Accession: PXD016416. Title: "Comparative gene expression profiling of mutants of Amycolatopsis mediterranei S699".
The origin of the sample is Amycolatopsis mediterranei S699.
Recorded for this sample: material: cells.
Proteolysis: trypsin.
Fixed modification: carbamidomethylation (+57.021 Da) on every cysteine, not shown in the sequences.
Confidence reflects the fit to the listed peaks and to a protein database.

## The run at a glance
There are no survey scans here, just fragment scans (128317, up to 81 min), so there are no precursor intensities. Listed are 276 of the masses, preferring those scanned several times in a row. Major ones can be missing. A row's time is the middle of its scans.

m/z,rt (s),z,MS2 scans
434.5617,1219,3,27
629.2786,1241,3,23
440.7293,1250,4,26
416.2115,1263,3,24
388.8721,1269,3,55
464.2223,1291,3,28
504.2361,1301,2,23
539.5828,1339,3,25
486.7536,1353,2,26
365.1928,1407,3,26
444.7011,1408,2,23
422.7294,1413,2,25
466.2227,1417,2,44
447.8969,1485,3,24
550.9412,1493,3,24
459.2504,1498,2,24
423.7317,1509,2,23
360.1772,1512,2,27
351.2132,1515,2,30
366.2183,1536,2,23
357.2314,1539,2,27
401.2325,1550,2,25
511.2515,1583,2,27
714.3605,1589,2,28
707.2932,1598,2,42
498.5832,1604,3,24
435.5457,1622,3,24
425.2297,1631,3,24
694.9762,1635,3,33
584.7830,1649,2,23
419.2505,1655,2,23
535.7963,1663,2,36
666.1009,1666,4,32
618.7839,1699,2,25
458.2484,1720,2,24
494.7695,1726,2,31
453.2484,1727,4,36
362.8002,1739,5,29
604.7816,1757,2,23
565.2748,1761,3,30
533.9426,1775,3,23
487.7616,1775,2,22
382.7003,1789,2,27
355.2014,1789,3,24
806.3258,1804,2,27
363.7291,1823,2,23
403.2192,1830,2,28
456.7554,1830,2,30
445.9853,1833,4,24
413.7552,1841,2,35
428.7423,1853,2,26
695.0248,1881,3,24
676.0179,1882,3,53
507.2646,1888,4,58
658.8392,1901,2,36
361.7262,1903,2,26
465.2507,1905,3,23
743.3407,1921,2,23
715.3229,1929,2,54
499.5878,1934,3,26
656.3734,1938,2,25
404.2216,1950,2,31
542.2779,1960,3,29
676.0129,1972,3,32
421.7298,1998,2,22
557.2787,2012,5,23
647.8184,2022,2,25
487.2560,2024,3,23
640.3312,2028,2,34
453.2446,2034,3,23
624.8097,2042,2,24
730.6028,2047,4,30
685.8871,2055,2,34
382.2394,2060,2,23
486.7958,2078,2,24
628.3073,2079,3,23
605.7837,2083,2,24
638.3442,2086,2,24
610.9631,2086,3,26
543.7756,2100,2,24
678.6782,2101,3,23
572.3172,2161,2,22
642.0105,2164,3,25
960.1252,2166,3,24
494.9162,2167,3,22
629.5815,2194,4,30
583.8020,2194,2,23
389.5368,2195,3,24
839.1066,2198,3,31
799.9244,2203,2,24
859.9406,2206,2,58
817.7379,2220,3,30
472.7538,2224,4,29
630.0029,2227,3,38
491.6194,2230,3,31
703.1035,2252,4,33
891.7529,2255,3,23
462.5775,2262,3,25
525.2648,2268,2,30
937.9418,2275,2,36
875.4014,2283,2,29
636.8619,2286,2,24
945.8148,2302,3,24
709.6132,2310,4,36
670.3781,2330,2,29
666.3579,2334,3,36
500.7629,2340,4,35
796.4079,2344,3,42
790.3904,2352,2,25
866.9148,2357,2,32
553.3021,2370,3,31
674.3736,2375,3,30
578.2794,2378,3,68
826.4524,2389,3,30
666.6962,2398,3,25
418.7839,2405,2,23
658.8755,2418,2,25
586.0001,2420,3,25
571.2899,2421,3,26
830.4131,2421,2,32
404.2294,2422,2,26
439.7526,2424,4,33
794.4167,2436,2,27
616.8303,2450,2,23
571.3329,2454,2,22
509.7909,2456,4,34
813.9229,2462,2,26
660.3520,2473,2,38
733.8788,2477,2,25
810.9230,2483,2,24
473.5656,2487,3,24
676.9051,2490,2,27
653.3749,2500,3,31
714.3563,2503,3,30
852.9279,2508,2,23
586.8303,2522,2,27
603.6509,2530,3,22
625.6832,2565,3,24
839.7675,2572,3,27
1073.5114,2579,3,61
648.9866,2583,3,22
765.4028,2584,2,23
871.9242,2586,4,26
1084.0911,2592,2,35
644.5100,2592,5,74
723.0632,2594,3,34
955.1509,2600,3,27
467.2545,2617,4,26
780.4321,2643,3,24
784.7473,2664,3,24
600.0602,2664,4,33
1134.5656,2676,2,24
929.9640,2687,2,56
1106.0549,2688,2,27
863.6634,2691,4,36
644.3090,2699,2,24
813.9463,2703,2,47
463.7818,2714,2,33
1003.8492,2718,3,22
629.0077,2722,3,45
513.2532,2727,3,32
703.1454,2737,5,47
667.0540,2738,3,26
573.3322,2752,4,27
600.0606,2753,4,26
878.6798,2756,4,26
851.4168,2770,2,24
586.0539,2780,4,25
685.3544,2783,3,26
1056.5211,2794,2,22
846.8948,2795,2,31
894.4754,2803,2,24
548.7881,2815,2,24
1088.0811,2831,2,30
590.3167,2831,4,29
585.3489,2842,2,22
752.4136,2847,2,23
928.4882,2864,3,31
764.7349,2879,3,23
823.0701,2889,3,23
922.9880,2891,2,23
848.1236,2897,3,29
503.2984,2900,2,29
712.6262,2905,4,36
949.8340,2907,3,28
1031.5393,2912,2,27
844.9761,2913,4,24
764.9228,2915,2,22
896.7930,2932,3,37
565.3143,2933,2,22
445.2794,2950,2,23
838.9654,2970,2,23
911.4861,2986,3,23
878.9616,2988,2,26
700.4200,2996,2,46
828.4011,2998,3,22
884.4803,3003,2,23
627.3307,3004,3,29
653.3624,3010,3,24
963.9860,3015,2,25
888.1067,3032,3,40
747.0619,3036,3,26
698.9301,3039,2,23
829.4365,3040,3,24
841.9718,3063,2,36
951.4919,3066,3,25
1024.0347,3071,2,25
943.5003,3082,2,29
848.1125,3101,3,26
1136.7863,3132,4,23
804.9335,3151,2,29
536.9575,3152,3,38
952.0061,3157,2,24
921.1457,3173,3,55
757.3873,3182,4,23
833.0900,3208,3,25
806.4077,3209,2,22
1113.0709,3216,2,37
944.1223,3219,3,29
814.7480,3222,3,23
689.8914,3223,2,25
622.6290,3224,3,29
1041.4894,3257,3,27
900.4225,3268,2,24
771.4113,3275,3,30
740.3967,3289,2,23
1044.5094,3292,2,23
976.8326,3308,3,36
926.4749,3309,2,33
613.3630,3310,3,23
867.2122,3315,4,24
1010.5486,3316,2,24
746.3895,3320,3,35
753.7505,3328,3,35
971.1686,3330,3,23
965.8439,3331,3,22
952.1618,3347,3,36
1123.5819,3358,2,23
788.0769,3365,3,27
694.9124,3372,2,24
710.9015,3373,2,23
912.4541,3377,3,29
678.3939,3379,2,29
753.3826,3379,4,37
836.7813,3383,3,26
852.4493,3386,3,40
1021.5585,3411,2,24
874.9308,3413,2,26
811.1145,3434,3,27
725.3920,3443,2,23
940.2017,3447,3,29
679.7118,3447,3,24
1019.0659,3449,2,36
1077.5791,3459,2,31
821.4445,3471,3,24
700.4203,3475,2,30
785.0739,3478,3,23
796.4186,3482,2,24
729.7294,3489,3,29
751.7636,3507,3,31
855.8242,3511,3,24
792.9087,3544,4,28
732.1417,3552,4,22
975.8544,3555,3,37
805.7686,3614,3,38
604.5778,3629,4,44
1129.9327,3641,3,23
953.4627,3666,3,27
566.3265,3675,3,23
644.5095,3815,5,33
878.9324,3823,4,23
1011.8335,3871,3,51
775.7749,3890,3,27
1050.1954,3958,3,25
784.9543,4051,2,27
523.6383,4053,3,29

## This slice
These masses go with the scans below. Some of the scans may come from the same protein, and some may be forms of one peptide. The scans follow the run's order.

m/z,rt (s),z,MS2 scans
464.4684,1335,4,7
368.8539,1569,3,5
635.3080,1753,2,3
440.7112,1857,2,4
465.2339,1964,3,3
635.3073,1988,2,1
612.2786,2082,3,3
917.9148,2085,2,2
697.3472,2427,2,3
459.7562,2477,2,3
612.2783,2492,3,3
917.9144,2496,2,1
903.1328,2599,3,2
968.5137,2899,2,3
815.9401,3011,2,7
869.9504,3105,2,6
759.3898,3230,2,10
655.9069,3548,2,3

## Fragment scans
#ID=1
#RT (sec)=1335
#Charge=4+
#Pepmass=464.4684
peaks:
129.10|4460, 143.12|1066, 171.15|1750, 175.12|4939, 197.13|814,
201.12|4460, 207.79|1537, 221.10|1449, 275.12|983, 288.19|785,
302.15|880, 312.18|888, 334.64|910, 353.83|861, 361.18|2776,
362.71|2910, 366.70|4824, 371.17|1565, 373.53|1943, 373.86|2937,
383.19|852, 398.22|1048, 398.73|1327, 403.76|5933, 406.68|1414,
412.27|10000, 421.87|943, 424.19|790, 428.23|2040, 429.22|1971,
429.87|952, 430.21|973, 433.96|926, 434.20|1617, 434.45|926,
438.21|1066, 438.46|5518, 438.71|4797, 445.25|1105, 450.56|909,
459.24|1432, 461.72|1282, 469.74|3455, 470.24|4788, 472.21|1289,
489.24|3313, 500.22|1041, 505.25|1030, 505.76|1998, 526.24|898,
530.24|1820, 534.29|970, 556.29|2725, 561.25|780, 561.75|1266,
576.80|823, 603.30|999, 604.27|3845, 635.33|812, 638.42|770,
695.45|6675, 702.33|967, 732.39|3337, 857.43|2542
Shortlist: unknown

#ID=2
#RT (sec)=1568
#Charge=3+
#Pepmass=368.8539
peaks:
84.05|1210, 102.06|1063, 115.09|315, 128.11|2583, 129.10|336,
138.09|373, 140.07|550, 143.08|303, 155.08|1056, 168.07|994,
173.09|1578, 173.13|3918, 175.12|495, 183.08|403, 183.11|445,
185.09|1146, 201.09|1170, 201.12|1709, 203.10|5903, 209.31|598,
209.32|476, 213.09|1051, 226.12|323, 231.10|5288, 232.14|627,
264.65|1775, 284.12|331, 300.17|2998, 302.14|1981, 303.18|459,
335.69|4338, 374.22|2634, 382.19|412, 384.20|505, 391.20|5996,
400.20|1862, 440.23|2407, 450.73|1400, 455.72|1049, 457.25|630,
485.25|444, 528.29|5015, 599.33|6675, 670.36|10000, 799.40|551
Shortlist: no peptide assigned

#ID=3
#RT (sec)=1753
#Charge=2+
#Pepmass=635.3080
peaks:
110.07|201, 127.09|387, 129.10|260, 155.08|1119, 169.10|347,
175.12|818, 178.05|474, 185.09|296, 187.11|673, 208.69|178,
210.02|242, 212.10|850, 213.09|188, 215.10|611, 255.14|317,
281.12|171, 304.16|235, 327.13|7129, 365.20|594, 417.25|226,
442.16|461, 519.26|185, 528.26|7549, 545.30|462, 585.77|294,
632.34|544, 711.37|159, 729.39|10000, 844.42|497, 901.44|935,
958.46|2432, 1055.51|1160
Shortlist:
- VDPGGDPSGAIER | 99%
Marked peaks: 729.39 (y7), 528.26 (y11^2), 327.13 (int. DPGG), 958.46 (y10), 1055.51 (y11), 155.08 (int. PG), 901.44 (y9), 212.10 (int. PGG), 175.12 (y1), 187.11 (a2), 215.10 (b2), 365.20 (y7^2), 632.34 (y6), 844.42 (y8), 545.30 (y5), 127.09 (int. PG-CO), 185.09 (int. PS), 585.77 (y12^2), 304.16 (y2), 417.25 (y3), 213.09 (int. DP), 519.26 (y11-H2O^2), 711.37 (y7-H2O)

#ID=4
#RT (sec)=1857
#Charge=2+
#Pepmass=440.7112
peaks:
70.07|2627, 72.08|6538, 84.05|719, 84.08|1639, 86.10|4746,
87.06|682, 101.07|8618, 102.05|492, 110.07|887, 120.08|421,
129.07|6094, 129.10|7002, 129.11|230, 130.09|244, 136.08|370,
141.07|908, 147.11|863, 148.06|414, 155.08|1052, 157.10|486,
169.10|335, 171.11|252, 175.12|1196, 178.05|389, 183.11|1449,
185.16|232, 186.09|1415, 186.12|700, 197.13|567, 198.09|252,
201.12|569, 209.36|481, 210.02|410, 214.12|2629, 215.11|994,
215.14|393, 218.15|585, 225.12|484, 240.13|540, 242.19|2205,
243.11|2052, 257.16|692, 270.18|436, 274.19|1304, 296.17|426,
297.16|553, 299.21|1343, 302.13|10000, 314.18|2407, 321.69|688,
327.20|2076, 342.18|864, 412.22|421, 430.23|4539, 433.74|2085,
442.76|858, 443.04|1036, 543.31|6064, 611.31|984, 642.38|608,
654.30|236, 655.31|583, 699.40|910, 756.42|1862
Shortlist: no confident match

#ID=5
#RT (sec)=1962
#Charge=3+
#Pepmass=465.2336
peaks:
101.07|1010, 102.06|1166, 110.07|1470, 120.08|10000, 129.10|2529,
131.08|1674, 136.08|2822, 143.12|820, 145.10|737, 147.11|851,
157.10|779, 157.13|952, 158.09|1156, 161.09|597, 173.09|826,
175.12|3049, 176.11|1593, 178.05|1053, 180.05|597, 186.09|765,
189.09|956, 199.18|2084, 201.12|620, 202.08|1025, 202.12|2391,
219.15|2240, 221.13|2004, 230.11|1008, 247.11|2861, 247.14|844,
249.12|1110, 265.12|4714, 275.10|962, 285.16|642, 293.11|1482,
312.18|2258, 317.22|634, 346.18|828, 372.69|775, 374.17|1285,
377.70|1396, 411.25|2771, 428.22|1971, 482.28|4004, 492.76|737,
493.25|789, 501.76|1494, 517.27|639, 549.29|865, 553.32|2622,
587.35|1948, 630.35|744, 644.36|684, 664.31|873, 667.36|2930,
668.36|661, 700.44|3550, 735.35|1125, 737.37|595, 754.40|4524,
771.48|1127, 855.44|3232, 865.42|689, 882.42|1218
Shortlist:
- EYVFTSNAAVHR | 99%
Marked peaks: 120.08 (immonium F), 265.12 (a2), 754.40 (y7), 482.28 (y4), 855.44 (y8), 175.12 (y1), 667.36 (y6), 136.08 (immonium Y), 411.25 (y3), 553.32 (y5), 312.18 (y2), 219.15 (int. VF-CO), 221.13 (int. FT-CO), 428.22 (y8^2), 501.76 (y9^2), 293.11 (b2), 110.07 (immonium H), 377.70 (y7^2), 374.17 (b3-H2O), 102.06 (a1), 158.09 (y1-NH3), 249.12 (int. FT), 202.08 (int. SN), 275.10 (b2-H2O), 189.09 (int. TS), 247.14 (int. VF), 493.25 (y9-NH3^2), 186.09 (int. NA), 492.76 (y9-H2O^2), 161.09 (int. TS-CO), 737.37 (y7-NH3)
Likely co-fragmented peptide: ILQGVFADGAHHK/3 at m/z 464.92, with 147.11 (y1), 549.29 (y5), 664.31 (y6), 735.35 (y7), 882.42 (y8)

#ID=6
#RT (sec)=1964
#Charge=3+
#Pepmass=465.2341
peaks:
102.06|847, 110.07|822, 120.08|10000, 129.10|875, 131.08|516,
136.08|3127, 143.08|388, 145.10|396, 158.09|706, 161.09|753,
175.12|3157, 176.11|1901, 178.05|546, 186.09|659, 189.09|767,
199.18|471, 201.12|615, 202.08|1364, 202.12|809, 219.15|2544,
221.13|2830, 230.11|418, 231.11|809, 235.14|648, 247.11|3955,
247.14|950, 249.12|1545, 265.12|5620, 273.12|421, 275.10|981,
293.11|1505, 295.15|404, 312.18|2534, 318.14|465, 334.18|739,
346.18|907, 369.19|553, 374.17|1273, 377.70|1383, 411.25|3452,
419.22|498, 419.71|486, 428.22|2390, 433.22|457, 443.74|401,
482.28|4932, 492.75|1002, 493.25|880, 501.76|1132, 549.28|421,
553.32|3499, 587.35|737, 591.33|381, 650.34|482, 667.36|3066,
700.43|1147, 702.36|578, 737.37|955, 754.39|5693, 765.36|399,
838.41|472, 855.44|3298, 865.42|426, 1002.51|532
Same precursor as scan 5 and at about the same time. The peaks in common include that scan's y4, y5, y6, y7, y7^2, y8, y8^2 and y9^2.
Shortlist:
- EYVFTSNAAVHR | 99%
Marked peaks: 120.08 (immonium F), 754.39 (y7), 265.12 (a2), 482.28 (y4), 553.32 (y5), 411.25 (y3), 855.44 (y8), 175.12 (y1), 136.08 (immonium Y), 667.36 (y6), 221.13 (int. FT-CO), 219.15 (int. VF-CO), 312.18 (y2), 428.22 (y8^2), 249.12 (int. FT), 293.11 (b2), 377.70 (y7^2), 202.08 (int. SN), 374.17 (b3-H2O), 501.76 (y9^2), 492.75 (y9-H2O^2), 275.10 (b2-H2O), 737.37 (y7-NH3), 247.14 (int. VF), 493.25 (y9-NH3^2), 102.06 (a1), 110.07 (immonium H), 231.11 (int. FT-H2O), 189.09 (int. TS), 161.09 (int. TS-CO), 334.18 (y6^2), 158.09 (y1-NH3), 186.09 (int. NA), 369.19 (y7-NH3^2), 1002.51 (y9), 419.22 (y8-H2O^2), 419.71 (y8-NH3^2), 650.34 (y6-NH3), 838.41 (y8-NH3), 273.12 (int. SNA), 295.15 (y2-NH3), 143.08 (int. AA)

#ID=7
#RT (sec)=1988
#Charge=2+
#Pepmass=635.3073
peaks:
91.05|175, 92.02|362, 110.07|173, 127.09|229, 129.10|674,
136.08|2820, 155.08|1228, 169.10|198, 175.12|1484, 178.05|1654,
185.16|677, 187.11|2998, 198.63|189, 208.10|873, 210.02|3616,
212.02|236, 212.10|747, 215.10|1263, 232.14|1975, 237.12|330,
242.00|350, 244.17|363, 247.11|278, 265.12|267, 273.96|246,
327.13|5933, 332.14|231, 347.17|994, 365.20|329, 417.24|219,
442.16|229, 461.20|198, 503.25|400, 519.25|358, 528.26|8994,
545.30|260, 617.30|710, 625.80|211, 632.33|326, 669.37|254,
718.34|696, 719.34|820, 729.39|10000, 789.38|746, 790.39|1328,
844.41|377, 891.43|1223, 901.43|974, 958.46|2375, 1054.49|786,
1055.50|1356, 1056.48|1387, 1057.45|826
Same precursor as scan 3, but 4 min later. Recurring here: scan 3's y6, y7, y7^2, y8, y9, y10, y11 and y11^2.
Shortlist:
- VDPGGDPSGAIER | 99%
Marked peaks: 729.39 (y7), 528.26 (y11^2), 327.13 (int. DPGG), 187.11 (a2), 958.46 (y10), 175.12 (y1), 1055.50 (y11), 215.10 (b2), 155.08 (int. PG), 901.43 (y9), 212.10 (int. PGG), 844.41 (y8), 519.25 (y11-H2O^2), 365.20 (y7^2), 632.33 (y6), 545.30 (y5), 127.09 (int. PG-CO), 417.24 (y3)
Likely co-fragmented peptide: DVYTATNGVDGR/2 at m/z 634.30, with 232.14 (y2), 347.17 (y3), 503.25 (y5), 718.34 (y7), 789.38 (y8)

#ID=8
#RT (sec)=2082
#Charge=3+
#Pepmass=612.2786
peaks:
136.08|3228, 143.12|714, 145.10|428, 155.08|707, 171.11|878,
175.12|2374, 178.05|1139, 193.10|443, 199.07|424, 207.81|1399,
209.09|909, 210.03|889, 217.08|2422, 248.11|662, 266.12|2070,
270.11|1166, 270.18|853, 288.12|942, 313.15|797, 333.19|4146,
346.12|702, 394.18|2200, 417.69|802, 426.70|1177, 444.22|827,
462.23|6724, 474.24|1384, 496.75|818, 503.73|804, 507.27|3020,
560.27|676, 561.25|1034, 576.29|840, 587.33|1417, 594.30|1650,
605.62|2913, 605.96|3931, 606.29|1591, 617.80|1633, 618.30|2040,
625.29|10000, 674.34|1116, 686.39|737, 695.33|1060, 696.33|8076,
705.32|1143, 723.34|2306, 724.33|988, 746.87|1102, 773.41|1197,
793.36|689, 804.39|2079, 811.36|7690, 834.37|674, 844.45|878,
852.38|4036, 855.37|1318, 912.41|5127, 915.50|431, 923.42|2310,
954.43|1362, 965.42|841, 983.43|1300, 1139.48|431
Shortlist:
- GAHQLSEEATDAYESAR | 99%
Marked peaks: 625.29 (y5), 696.33 (y6), 811.36 (y7), 462.23 (y4), 912.41 (y8), 333.19 (y3), 852.38 (b8), 136.08 (immonium Y), 507.27 (b5), 217.08 (int. SE), 175.12 (y1), 923.42 (b9), 723.34 (b7), 394.18 (b4), 266.12 (b3), 594.30 (b6), 983.43 (y9), 426.70 (b8^2), 270.11 (int. ATD-H2O), 705.32 (b7-H2O), 561.25 (b11-H2O^2), 288.12 (int. ATD), 965.42 (y9-H2O), 576.29 (b6-H2O), 444.22 (y4-H2O), 503.73 (b10-H2O^2), 417.69 (b8-H2O^2), 313.15 (y5^2), 346.12 (int. SEE), 834.37 (b8-H2O), 248.11 (b3-H2O), 199.07 (int. SE-H2O)
Likely co-fragmented peptide: VAVVCGYGDVGK/2 at m/z 612.31, with 171.11 (b2), 270.18 (b3), 695.33 (y7), 855.37 (y8), 954.43 (y9)

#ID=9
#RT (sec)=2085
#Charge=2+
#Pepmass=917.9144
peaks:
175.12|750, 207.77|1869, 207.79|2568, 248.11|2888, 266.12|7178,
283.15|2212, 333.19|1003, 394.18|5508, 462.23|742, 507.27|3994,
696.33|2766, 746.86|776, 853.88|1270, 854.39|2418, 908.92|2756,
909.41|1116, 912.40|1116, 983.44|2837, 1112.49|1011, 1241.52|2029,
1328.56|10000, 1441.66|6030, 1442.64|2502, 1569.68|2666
The same neutral mass as scan 8, in a different charge state and at about the same time. Recurring here: scan 8's b4, b5, y1, y3, y4, y6, y8 and y9.
Shortlist:
- GAHQLSEEATDAYESAR | 99%
Marked peaks: 1328.56 (y12), 266.12 (b3), 394.18 (b4), 507.27 (b5), 248.11 (b3-H2O), 983.44 (y9), 696.33 (y6), 854.39 (y15^2 M+1), 1241.52 (y11), 853.88 (y15^2), 909.41 (p-NH3^2), 912.40 (y8), 1112.49 (y10), 333.19 (y3), 175.12 (y1), 462.23 (y4)

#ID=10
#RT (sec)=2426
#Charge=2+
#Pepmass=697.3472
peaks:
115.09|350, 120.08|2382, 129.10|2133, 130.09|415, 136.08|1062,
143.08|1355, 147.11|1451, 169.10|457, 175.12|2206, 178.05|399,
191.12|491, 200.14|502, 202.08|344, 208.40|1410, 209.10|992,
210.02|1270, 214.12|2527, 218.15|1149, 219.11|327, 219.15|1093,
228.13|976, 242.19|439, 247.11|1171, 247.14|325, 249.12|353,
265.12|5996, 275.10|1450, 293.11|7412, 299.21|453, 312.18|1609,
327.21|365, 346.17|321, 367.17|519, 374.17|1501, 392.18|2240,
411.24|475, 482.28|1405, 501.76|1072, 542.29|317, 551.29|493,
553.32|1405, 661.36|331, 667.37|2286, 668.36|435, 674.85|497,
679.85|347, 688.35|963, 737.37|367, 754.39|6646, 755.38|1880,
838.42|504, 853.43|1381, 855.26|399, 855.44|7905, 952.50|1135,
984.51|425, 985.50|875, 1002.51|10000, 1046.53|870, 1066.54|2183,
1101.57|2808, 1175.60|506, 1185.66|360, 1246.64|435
The same neutral mass as scan 6, at another charge, but 8 min later. Shared peaks include that scan's y3, y4, y5, y6, y7, y8, y9 and y9^2.
Shortlist:
- EYVFTSNAAVHR | 99%
Marked peaks: 1002.51 (y9), 855.44 (y8), 293.11 (b2), 754.39 (y7), 265.12 (a2), 1101.57 (y10), 120.08 (immonium F), 667.37 (y6), 392.18 (b3), 175.12 (y1), 312.18 (y2), 374.17 (b3-H2O), 275.10 (b2-H2O), 482.28 (y4), 553.32 (y5), 143.08 (int. AA), 219.15 (int. VF-CO), 501.76 (y9^2), 136.08 (immonium Y), 688.35 (p-H2O^2), 838.42 (y8-NH3), 551.29 (y10^2), 411.24 (y3), 1246.64 (y11-H2O), 984.51 (y9-H2O), 737.37 (y7-NH3), 249.12 (int. FT), 115.09 (int. AA-CO), 202.08 (int. SN), 247.14 (int. VF), 542.29 (y10-H2O^2)

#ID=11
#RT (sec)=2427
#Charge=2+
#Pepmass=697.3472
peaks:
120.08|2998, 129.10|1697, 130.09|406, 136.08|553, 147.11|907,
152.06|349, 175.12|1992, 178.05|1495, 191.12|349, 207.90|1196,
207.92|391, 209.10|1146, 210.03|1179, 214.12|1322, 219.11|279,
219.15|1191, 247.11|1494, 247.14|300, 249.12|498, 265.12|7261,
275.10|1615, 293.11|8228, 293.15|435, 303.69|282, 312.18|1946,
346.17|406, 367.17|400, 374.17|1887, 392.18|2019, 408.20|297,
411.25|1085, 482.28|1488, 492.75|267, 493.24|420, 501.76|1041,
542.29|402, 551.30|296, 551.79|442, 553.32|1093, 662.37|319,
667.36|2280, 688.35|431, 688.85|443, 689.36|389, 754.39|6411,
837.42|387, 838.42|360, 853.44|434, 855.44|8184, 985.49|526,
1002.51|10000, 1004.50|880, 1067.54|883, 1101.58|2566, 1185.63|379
Same precursor as scan 10 and at about the same time. The peaks in common include that scan's y5, y6, y7, y8, y9, y9^2, y10 and y10^2.
Shortlist:
- EYVFTSNAAVHR | 99%
Marked peaks: 1002.51 (y9), 293.11 (b2), 855.44 (y8), 265.12 (a2), 754.39 (y7), 120.08 (immonium F), 1101.58 (y10), 667.36 (y6), 392.18 (b3), 175.12 (y1), 312.18 (y2), 374.17 (b3-H2O), 275.10 (b2-H2O), 482.28 (y4), 219.15 (int. VF-CO), 553.32 (y5), 411.25 (y3), 501.76 (y9^2), 136.08 (immonium Y), 985.49 (y9-NH3), 249.12 (int. FT), 688.85 (p-H2O^2 M+1), 688.35 (p-H2O^2), 493.24 (y9-NH3^2), 542.29 (y10-H2O^2), 837.42 (y8-H2O), 838.42 (y8-NH3), 247.14 (int. VF), 551.30 (y10^2), 492.75 (y9-H2O^2)

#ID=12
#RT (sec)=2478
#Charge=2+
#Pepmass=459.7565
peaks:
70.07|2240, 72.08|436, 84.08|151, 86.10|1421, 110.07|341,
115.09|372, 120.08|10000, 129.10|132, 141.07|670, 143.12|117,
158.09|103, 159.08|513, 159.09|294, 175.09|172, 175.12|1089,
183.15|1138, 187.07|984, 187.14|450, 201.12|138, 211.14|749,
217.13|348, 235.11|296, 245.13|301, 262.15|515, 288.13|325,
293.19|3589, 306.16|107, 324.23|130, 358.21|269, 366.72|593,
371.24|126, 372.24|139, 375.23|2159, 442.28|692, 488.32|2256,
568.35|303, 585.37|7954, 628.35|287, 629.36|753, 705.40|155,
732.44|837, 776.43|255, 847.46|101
Shortlist:
- ADFPILSR | 99%
Marked peaks: 120.08 (immonium F), 585.37 (y5), 293.19 (y5^2), 488.32 (y4), 70.07 (immonium P), 375.23 (y3), 86.10 (immonium L/I), 183.15 (int. PI-CO), 175.12 (y1), 187.07 (b2), 732.44 (y6), 211.14 (int. PI), 366.72 (y6^2), 262.15 (y2), 159.08 (a2), 568.35 (y5-NH3), 245.13 (y2-NH3), 358.21 (y3-NH3), 201.12 (int. LS), 324.23 (int. PIL), 158.09 (y1-NH3), 847.46 (y7)

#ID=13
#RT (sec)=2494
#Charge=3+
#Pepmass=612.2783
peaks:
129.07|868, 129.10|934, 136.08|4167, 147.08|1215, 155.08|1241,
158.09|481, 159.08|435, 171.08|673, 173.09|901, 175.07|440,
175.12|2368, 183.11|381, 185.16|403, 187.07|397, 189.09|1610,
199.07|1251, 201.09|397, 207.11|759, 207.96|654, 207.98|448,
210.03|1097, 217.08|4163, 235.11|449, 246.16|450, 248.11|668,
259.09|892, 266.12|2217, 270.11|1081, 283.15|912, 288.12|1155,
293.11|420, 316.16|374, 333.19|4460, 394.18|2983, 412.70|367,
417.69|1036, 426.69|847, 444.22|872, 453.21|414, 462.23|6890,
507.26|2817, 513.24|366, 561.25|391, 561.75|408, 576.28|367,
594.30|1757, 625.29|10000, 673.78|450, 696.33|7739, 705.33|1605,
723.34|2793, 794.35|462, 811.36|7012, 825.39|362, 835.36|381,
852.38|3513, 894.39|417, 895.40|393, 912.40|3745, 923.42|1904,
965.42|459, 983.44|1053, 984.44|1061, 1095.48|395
The same precursor as scan 8, but 7 min later. Shared peaks include scan 8's y1, y3, y4, y5, y6, y7, y8 and y9.
Shortlist:
- GAHQLSEEATDAYESAR | 99%
Marked peaks: 625.29 (y5), 696.33 (y6), 811.36 (y7), 462.23 (y4), 333.19 (y3), 136.08 (immonium Y), 217.08 (int. SE), 912.40 (y8), 852.38 (b8), 394.18 (b4), 507.26 (b5), 723.34 (b7), 175.12 (y1), 266.12 (b3), 923.42 (b9), 594.30 (b6), 189.09 (int. SE-CO), 705.33 (b7-H2O), 199.07 (int. SE-H2O), 155.08 (int. AT-H2O), 288.12 (int. ATD), 270.11 (int. ATD-H2O), 984.44 (y9 M+1), 983.44 (y9), 417.69 (b8-H2O^2), 173.09 (int. AT), 259.09 (int. EE), 444.22 (y4-H2O), 129.07 (b2), 426.69 (b8^2), 207.11 (int. AY-CO), 248.11 (b3-H2O), 158.09 (y1-NH3), 965.42 (y9-H2O), 246.16 (y2), 235.11 (int. AY), 159.08 (int. SA), 293.11 (int. YE), 894.39 (y8-H2O), 453.21 (b9-H2O^2), 561.75 (b11-H2O^2 M+1), 187.07 (int. DA), 201.09 (int. EA), 561.25 (b11-H2O^2), 835.36 (b8-NH3), 316.16 (y3-NH3), 576.28 (b6-H2O)

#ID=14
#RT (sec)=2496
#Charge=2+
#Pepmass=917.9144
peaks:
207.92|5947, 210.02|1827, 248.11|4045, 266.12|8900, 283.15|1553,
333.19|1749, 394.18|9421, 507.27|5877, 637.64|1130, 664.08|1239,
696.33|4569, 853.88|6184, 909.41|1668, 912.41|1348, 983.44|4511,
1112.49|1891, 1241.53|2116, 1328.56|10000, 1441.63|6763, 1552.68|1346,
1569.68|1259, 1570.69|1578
Same precursor as scan 9, but 7 min later. Shared peaks include scan 9's y3, y6, y8, y9, y10, y11, y12 and y15^2.
Shortlist:
- GAHQLSEEATDAYESAR | 99%
Marked peaks: 1328.56 (y12), 394.18 (b4), 266.12 (b3), 1441.63 (y13), 853.88 (y15^2), 507.27 (b5), 696.33 (y6), 983.44 (y9), 248.11 (b3-H2O), 1241.53 (y11), 1112.49 (y10), 333.19 (y3), 909.41 (p-NH3^2), 1570.69 (y14 M+1), 912.41 (y8), 1552.68 (y14-NH3), 1569.68 (y14)

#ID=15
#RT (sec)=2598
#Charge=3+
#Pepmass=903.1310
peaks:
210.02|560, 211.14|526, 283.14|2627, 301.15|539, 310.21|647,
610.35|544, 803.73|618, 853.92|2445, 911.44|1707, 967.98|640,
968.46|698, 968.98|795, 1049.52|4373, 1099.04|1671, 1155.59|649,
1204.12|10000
Shortlist:
- DGKPLVYLDSGATSQRPTAVFEAER | 90%
Marked peaks: 1204.12 (y22^2), 1049.52 (y19^2), 283.14 (b3-H2O), 853.92 (y16^2), 911.44 (y17^2), 1099.04 (y20^2), 1155.59 (y21^2), 310.21 (int. PLV), 967.98 (y18^2), 610.35 (b6), 301.15 (b3), 211.14 (int. PL)

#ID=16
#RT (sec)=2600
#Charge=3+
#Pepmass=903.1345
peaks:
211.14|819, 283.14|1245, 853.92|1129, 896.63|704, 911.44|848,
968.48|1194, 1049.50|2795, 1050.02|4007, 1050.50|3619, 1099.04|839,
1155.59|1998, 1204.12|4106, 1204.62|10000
The same precursor as scan 15 and at about the same time. Shared peaks include that scan's y16^2, y17^2, y19^2, y20^2, y21^2 and y22^2.
Shortlist:
- DGKPLVYLDSGATSQRPTAVFEAER | 90%
Marked peaks: 1204.62 (y22^2 M+1), 1204.12 (y22^2), 1049.50 (y19^2), 1155.59 (y21^2), 283.14 (b3-H2O), 853.92 (y16^2), 911.44 (y17^2), 1099.04 (y20^2)

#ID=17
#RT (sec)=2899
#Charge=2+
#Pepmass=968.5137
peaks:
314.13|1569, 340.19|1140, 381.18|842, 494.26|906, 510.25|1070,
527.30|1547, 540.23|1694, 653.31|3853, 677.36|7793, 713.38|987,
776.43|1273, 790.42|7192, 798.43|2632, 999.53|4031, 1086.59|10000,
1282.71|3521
Shortlist:
- LPEPTDPVPNVVPFSGAAK with an M+1 precursor | 90%
Marked peaks: 1086.59 (y11), 677.36 (y7), 653.31 (b6), 1282.71 (y13), 798.43 (y16^2), 540.23 (int. PEPTD), 314.13 (int. PTD), 776.43 (y8), 340.19 (b3), 510.25 (int. PTDPV)

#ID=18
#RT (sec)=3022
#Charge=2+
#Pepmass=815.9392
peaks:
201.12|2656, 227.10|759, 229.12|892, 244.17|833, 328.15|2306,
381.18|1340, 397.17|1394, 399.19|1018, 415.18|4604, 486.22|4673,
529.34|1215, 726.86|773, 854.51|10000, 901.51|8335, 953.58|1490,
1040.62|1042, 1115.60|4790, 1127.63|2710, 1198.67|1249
Shortlist:
- [+42.0106]-TTTSASSVPLDVAALR | 90%
Marked peaks: 854.51 (y8), 486.22 (b5-H2O), 415.18 (b4-H2O), 1127.63 (y11), 201.12 (int. LD-CO), 328.15 (b3-H2O), 953.58 (y9), 1198.67 (y12), 529.34 (y5), 1040.62 (y10), 229.12 (int. LD), 227.10 (b2-H2O)

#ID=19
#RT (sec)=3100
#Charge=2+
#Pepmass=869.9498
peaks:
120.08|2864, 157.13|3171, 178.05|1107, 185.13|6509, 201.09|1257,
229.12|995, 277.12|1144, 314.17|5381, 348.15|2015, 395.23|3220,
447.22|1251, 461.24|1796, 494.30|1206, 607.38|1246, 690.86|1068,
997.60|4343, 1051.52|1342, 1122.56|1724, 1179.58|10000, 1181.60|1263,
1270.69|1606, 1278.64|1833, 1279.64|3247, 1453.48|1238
Shortlist:
- IAEFVGADAEELVFTK | 99%
Marked peaks: 1179.58 (y11), 185.13 (b2), 314.17 (b3), 395.23 (y3), 157.13 (a2), 120.08 (immonium F), 348.15 (int. AEF), 1278.64 (y12), 461.24 (b4), 1122.56 (y10), 1051.52 (y9), 201.09 (int. AE), 447.22 (int. AEFV), 607.38 (y5), 494.30 (y4), 277.12 (int. EF)

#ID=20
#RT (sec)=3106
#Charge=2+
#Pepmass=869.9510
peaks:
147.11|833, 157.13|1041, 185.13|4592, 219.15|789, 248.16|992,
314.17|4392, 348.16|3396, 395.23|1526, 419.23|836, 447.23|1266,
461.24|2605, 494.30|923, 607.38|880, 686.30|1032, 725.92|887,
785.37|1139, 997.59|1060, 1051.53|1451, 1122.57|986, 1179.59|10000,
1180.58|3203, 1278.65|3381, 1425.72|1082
The same precursor as scan 19 and at about the same time. The peaks in common include scan 19's b4, y3, y4, y5, y9, y10, y11 and y12.
Shortlist:
- IAEFVGADAEELVFTK | 99%
Marked peaks: 1179.59 (y11), 185.13 (b2), 314.17 (b3), 348.16 (int. AEF), 1278.65 (y12), 461.24 (b4), 395.23 (y3), 1051.53 (y9), 447.23 (int. AEFV), 1425.72 (y13), 157.13 (a2), 248.16 (y2), 1122.57 (y10), 494.30 (y4), 607.38 (y5), 147.11 (y1)

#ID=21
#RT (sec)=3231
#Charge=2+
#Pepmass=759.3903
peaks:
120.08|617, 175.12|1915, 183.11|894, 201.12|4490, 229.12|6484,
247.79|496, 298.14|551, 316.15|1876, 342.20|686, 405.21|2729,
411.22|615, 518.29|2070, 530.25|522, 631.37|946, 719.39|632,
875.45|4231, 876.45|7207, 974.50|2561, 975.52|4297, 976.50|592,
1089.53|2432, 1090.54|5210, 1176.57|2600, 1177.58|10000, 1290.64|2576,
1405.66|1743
Shortlist:
- LDLSDVDELITER | 99%
Marked peaks: 229.12 (b2), 201.12 (a2), 875.45 (y7), 405.21 (y3), 1176.57 (y10), 974.50 (y8), 1089.53 (y9), 518.29 (y4), 175.12 (y1), 316.15 (int. DLS), 631.37 (y5), 342.20 (b3), 411.22 (b4-H2O), 298.14 (int. DLS-H2O)

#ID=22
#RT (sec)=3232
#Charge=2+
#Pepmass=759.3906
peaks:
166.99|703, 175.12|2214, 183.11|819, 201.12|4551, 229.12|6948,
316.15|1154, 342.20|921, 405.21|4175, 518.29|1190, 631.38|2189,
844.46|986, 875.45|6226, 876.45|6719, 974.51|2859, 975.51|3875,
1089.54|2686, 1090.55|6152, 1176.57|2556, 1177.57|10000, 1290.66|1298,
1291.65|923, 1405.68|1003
Same precursor as scan 21 and at about the same time. The peaks in common include that scan's y1, y3, y4, y5, y7, y8, y9 and y10.
Shortlist:
- LDLSDVDELITER | 99%
Marked peaks: 229.12 (b2), 876.45 (y7 M+1), 875.45 (y7), 201.12 (a2), 405.21 (y3), 974.51 (y8), 1089.54 (y9), 1176.57 (y10), 175.12 (y1), 631.38 (y5), 518.29 (y4), 316.15 (int. DLS), 342.20 (b3)

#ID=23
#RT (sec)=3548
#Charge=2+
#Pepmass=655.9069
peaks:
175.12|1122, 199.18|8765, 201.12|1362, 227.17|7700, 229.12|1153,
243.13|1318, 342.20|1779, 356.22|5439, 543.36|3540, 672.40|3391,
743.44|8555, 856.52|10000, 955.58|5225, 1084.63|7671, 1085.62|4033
Shortlist:
- ILEVLAELLAAR | 99%
Marked peaks: 856.52 (y8), 199.18 (a2), 743.44 (y7), 227.17 (b2), 1084.63 (y10), 356.22 (b3), 955.58 (y9), 543.36 (y5), 672.40 (y6), 342.20 (int. LEV), 201.12 (int. EV-CO), 243.13 (int. LE), 229.12 (int. EV), 175.12 (y1)

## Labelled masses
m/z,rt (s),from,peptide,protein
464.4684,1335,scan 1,unknown,-
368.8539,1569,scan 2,unknown,-
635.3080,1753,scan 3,VDPGGDPSGAIER,Clp domain-containing protein (A0A9R0U5U4)
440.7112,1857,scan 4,unknown,-
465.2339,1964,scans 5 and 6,EYVFTSNAAVHR,Cysteine desulfurase (A0A9R0NVE9)
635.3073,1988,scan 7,VDPGGDPSGAIER,Clp domain-containing protein (A0A9R0U5U4)
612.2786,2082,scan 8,GAHQLSEEATDAYESAR,Cysteine desulfurase (A0A9R0NVE9)
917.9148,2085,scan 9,GAHQLSEEATDAYESAR,Cysteine desulfurase (A0A9R0NVE9)
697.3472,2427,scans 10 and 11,EYVFTSNAAVHR,Cysteine desulfurase (A0A9R0NVE9)
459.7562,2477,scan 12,ADFPILSR,Cysteine desulfurase (A0A9R0NVE9)
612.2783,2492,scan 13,GAHQLSEEATDAYESAR,Cysteine desulfurase (A0A9R0NVE9)
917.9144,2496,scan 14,GAHQLSEEATDAYESAR,Cysteine desulfurase (A0A9R0NVE9)
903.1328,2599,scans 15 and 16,DGKPLVYLDSGATSQRPTAVFEAER,Cysteine desulfurase (A0A9R0NVE9)
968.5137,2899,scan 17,LPEPTDPVPNVVPFSGAAK with an M+1 precursor,Clp domain-containing protein (A0A9R0U5U4)
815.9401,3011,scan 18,[+42.0106]-TTTSASSVPLDVAALR,Cysteine desulfurase (A0A9R0NVE9)
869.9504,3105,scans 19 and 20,IAEFVGADAEELVFTK,Cysteine desulfurase (A0A9R0NVE9)
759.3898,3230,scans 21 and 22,LDLSDVDELITER,Cysteine desulfurase (A0A9R0NVE9)
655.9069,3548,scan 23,ILEVLAELLAAR,Clp domain-containing protein (A0A9R0U5U4)

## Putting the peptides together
- Scans 3, 7, 17 and 23: 3 peptides of Clp domain-containing protein (RAM_02015, A0A9R0U5U4). These scans cover residues 82-94, 161-179 and 232-243 of its 245 residues.
- Scans 5, 6, 8, 9, 10, 11, 12, 13, 14, 15, 16, 18, 19, 20, 21 and 22: 7 peptides of Cysteine desulfurase (RAM_14395, A0A9R0NVE9). These scans cover residues 2-25, 29-82, 85-100 and 170-182 of its 429 residues.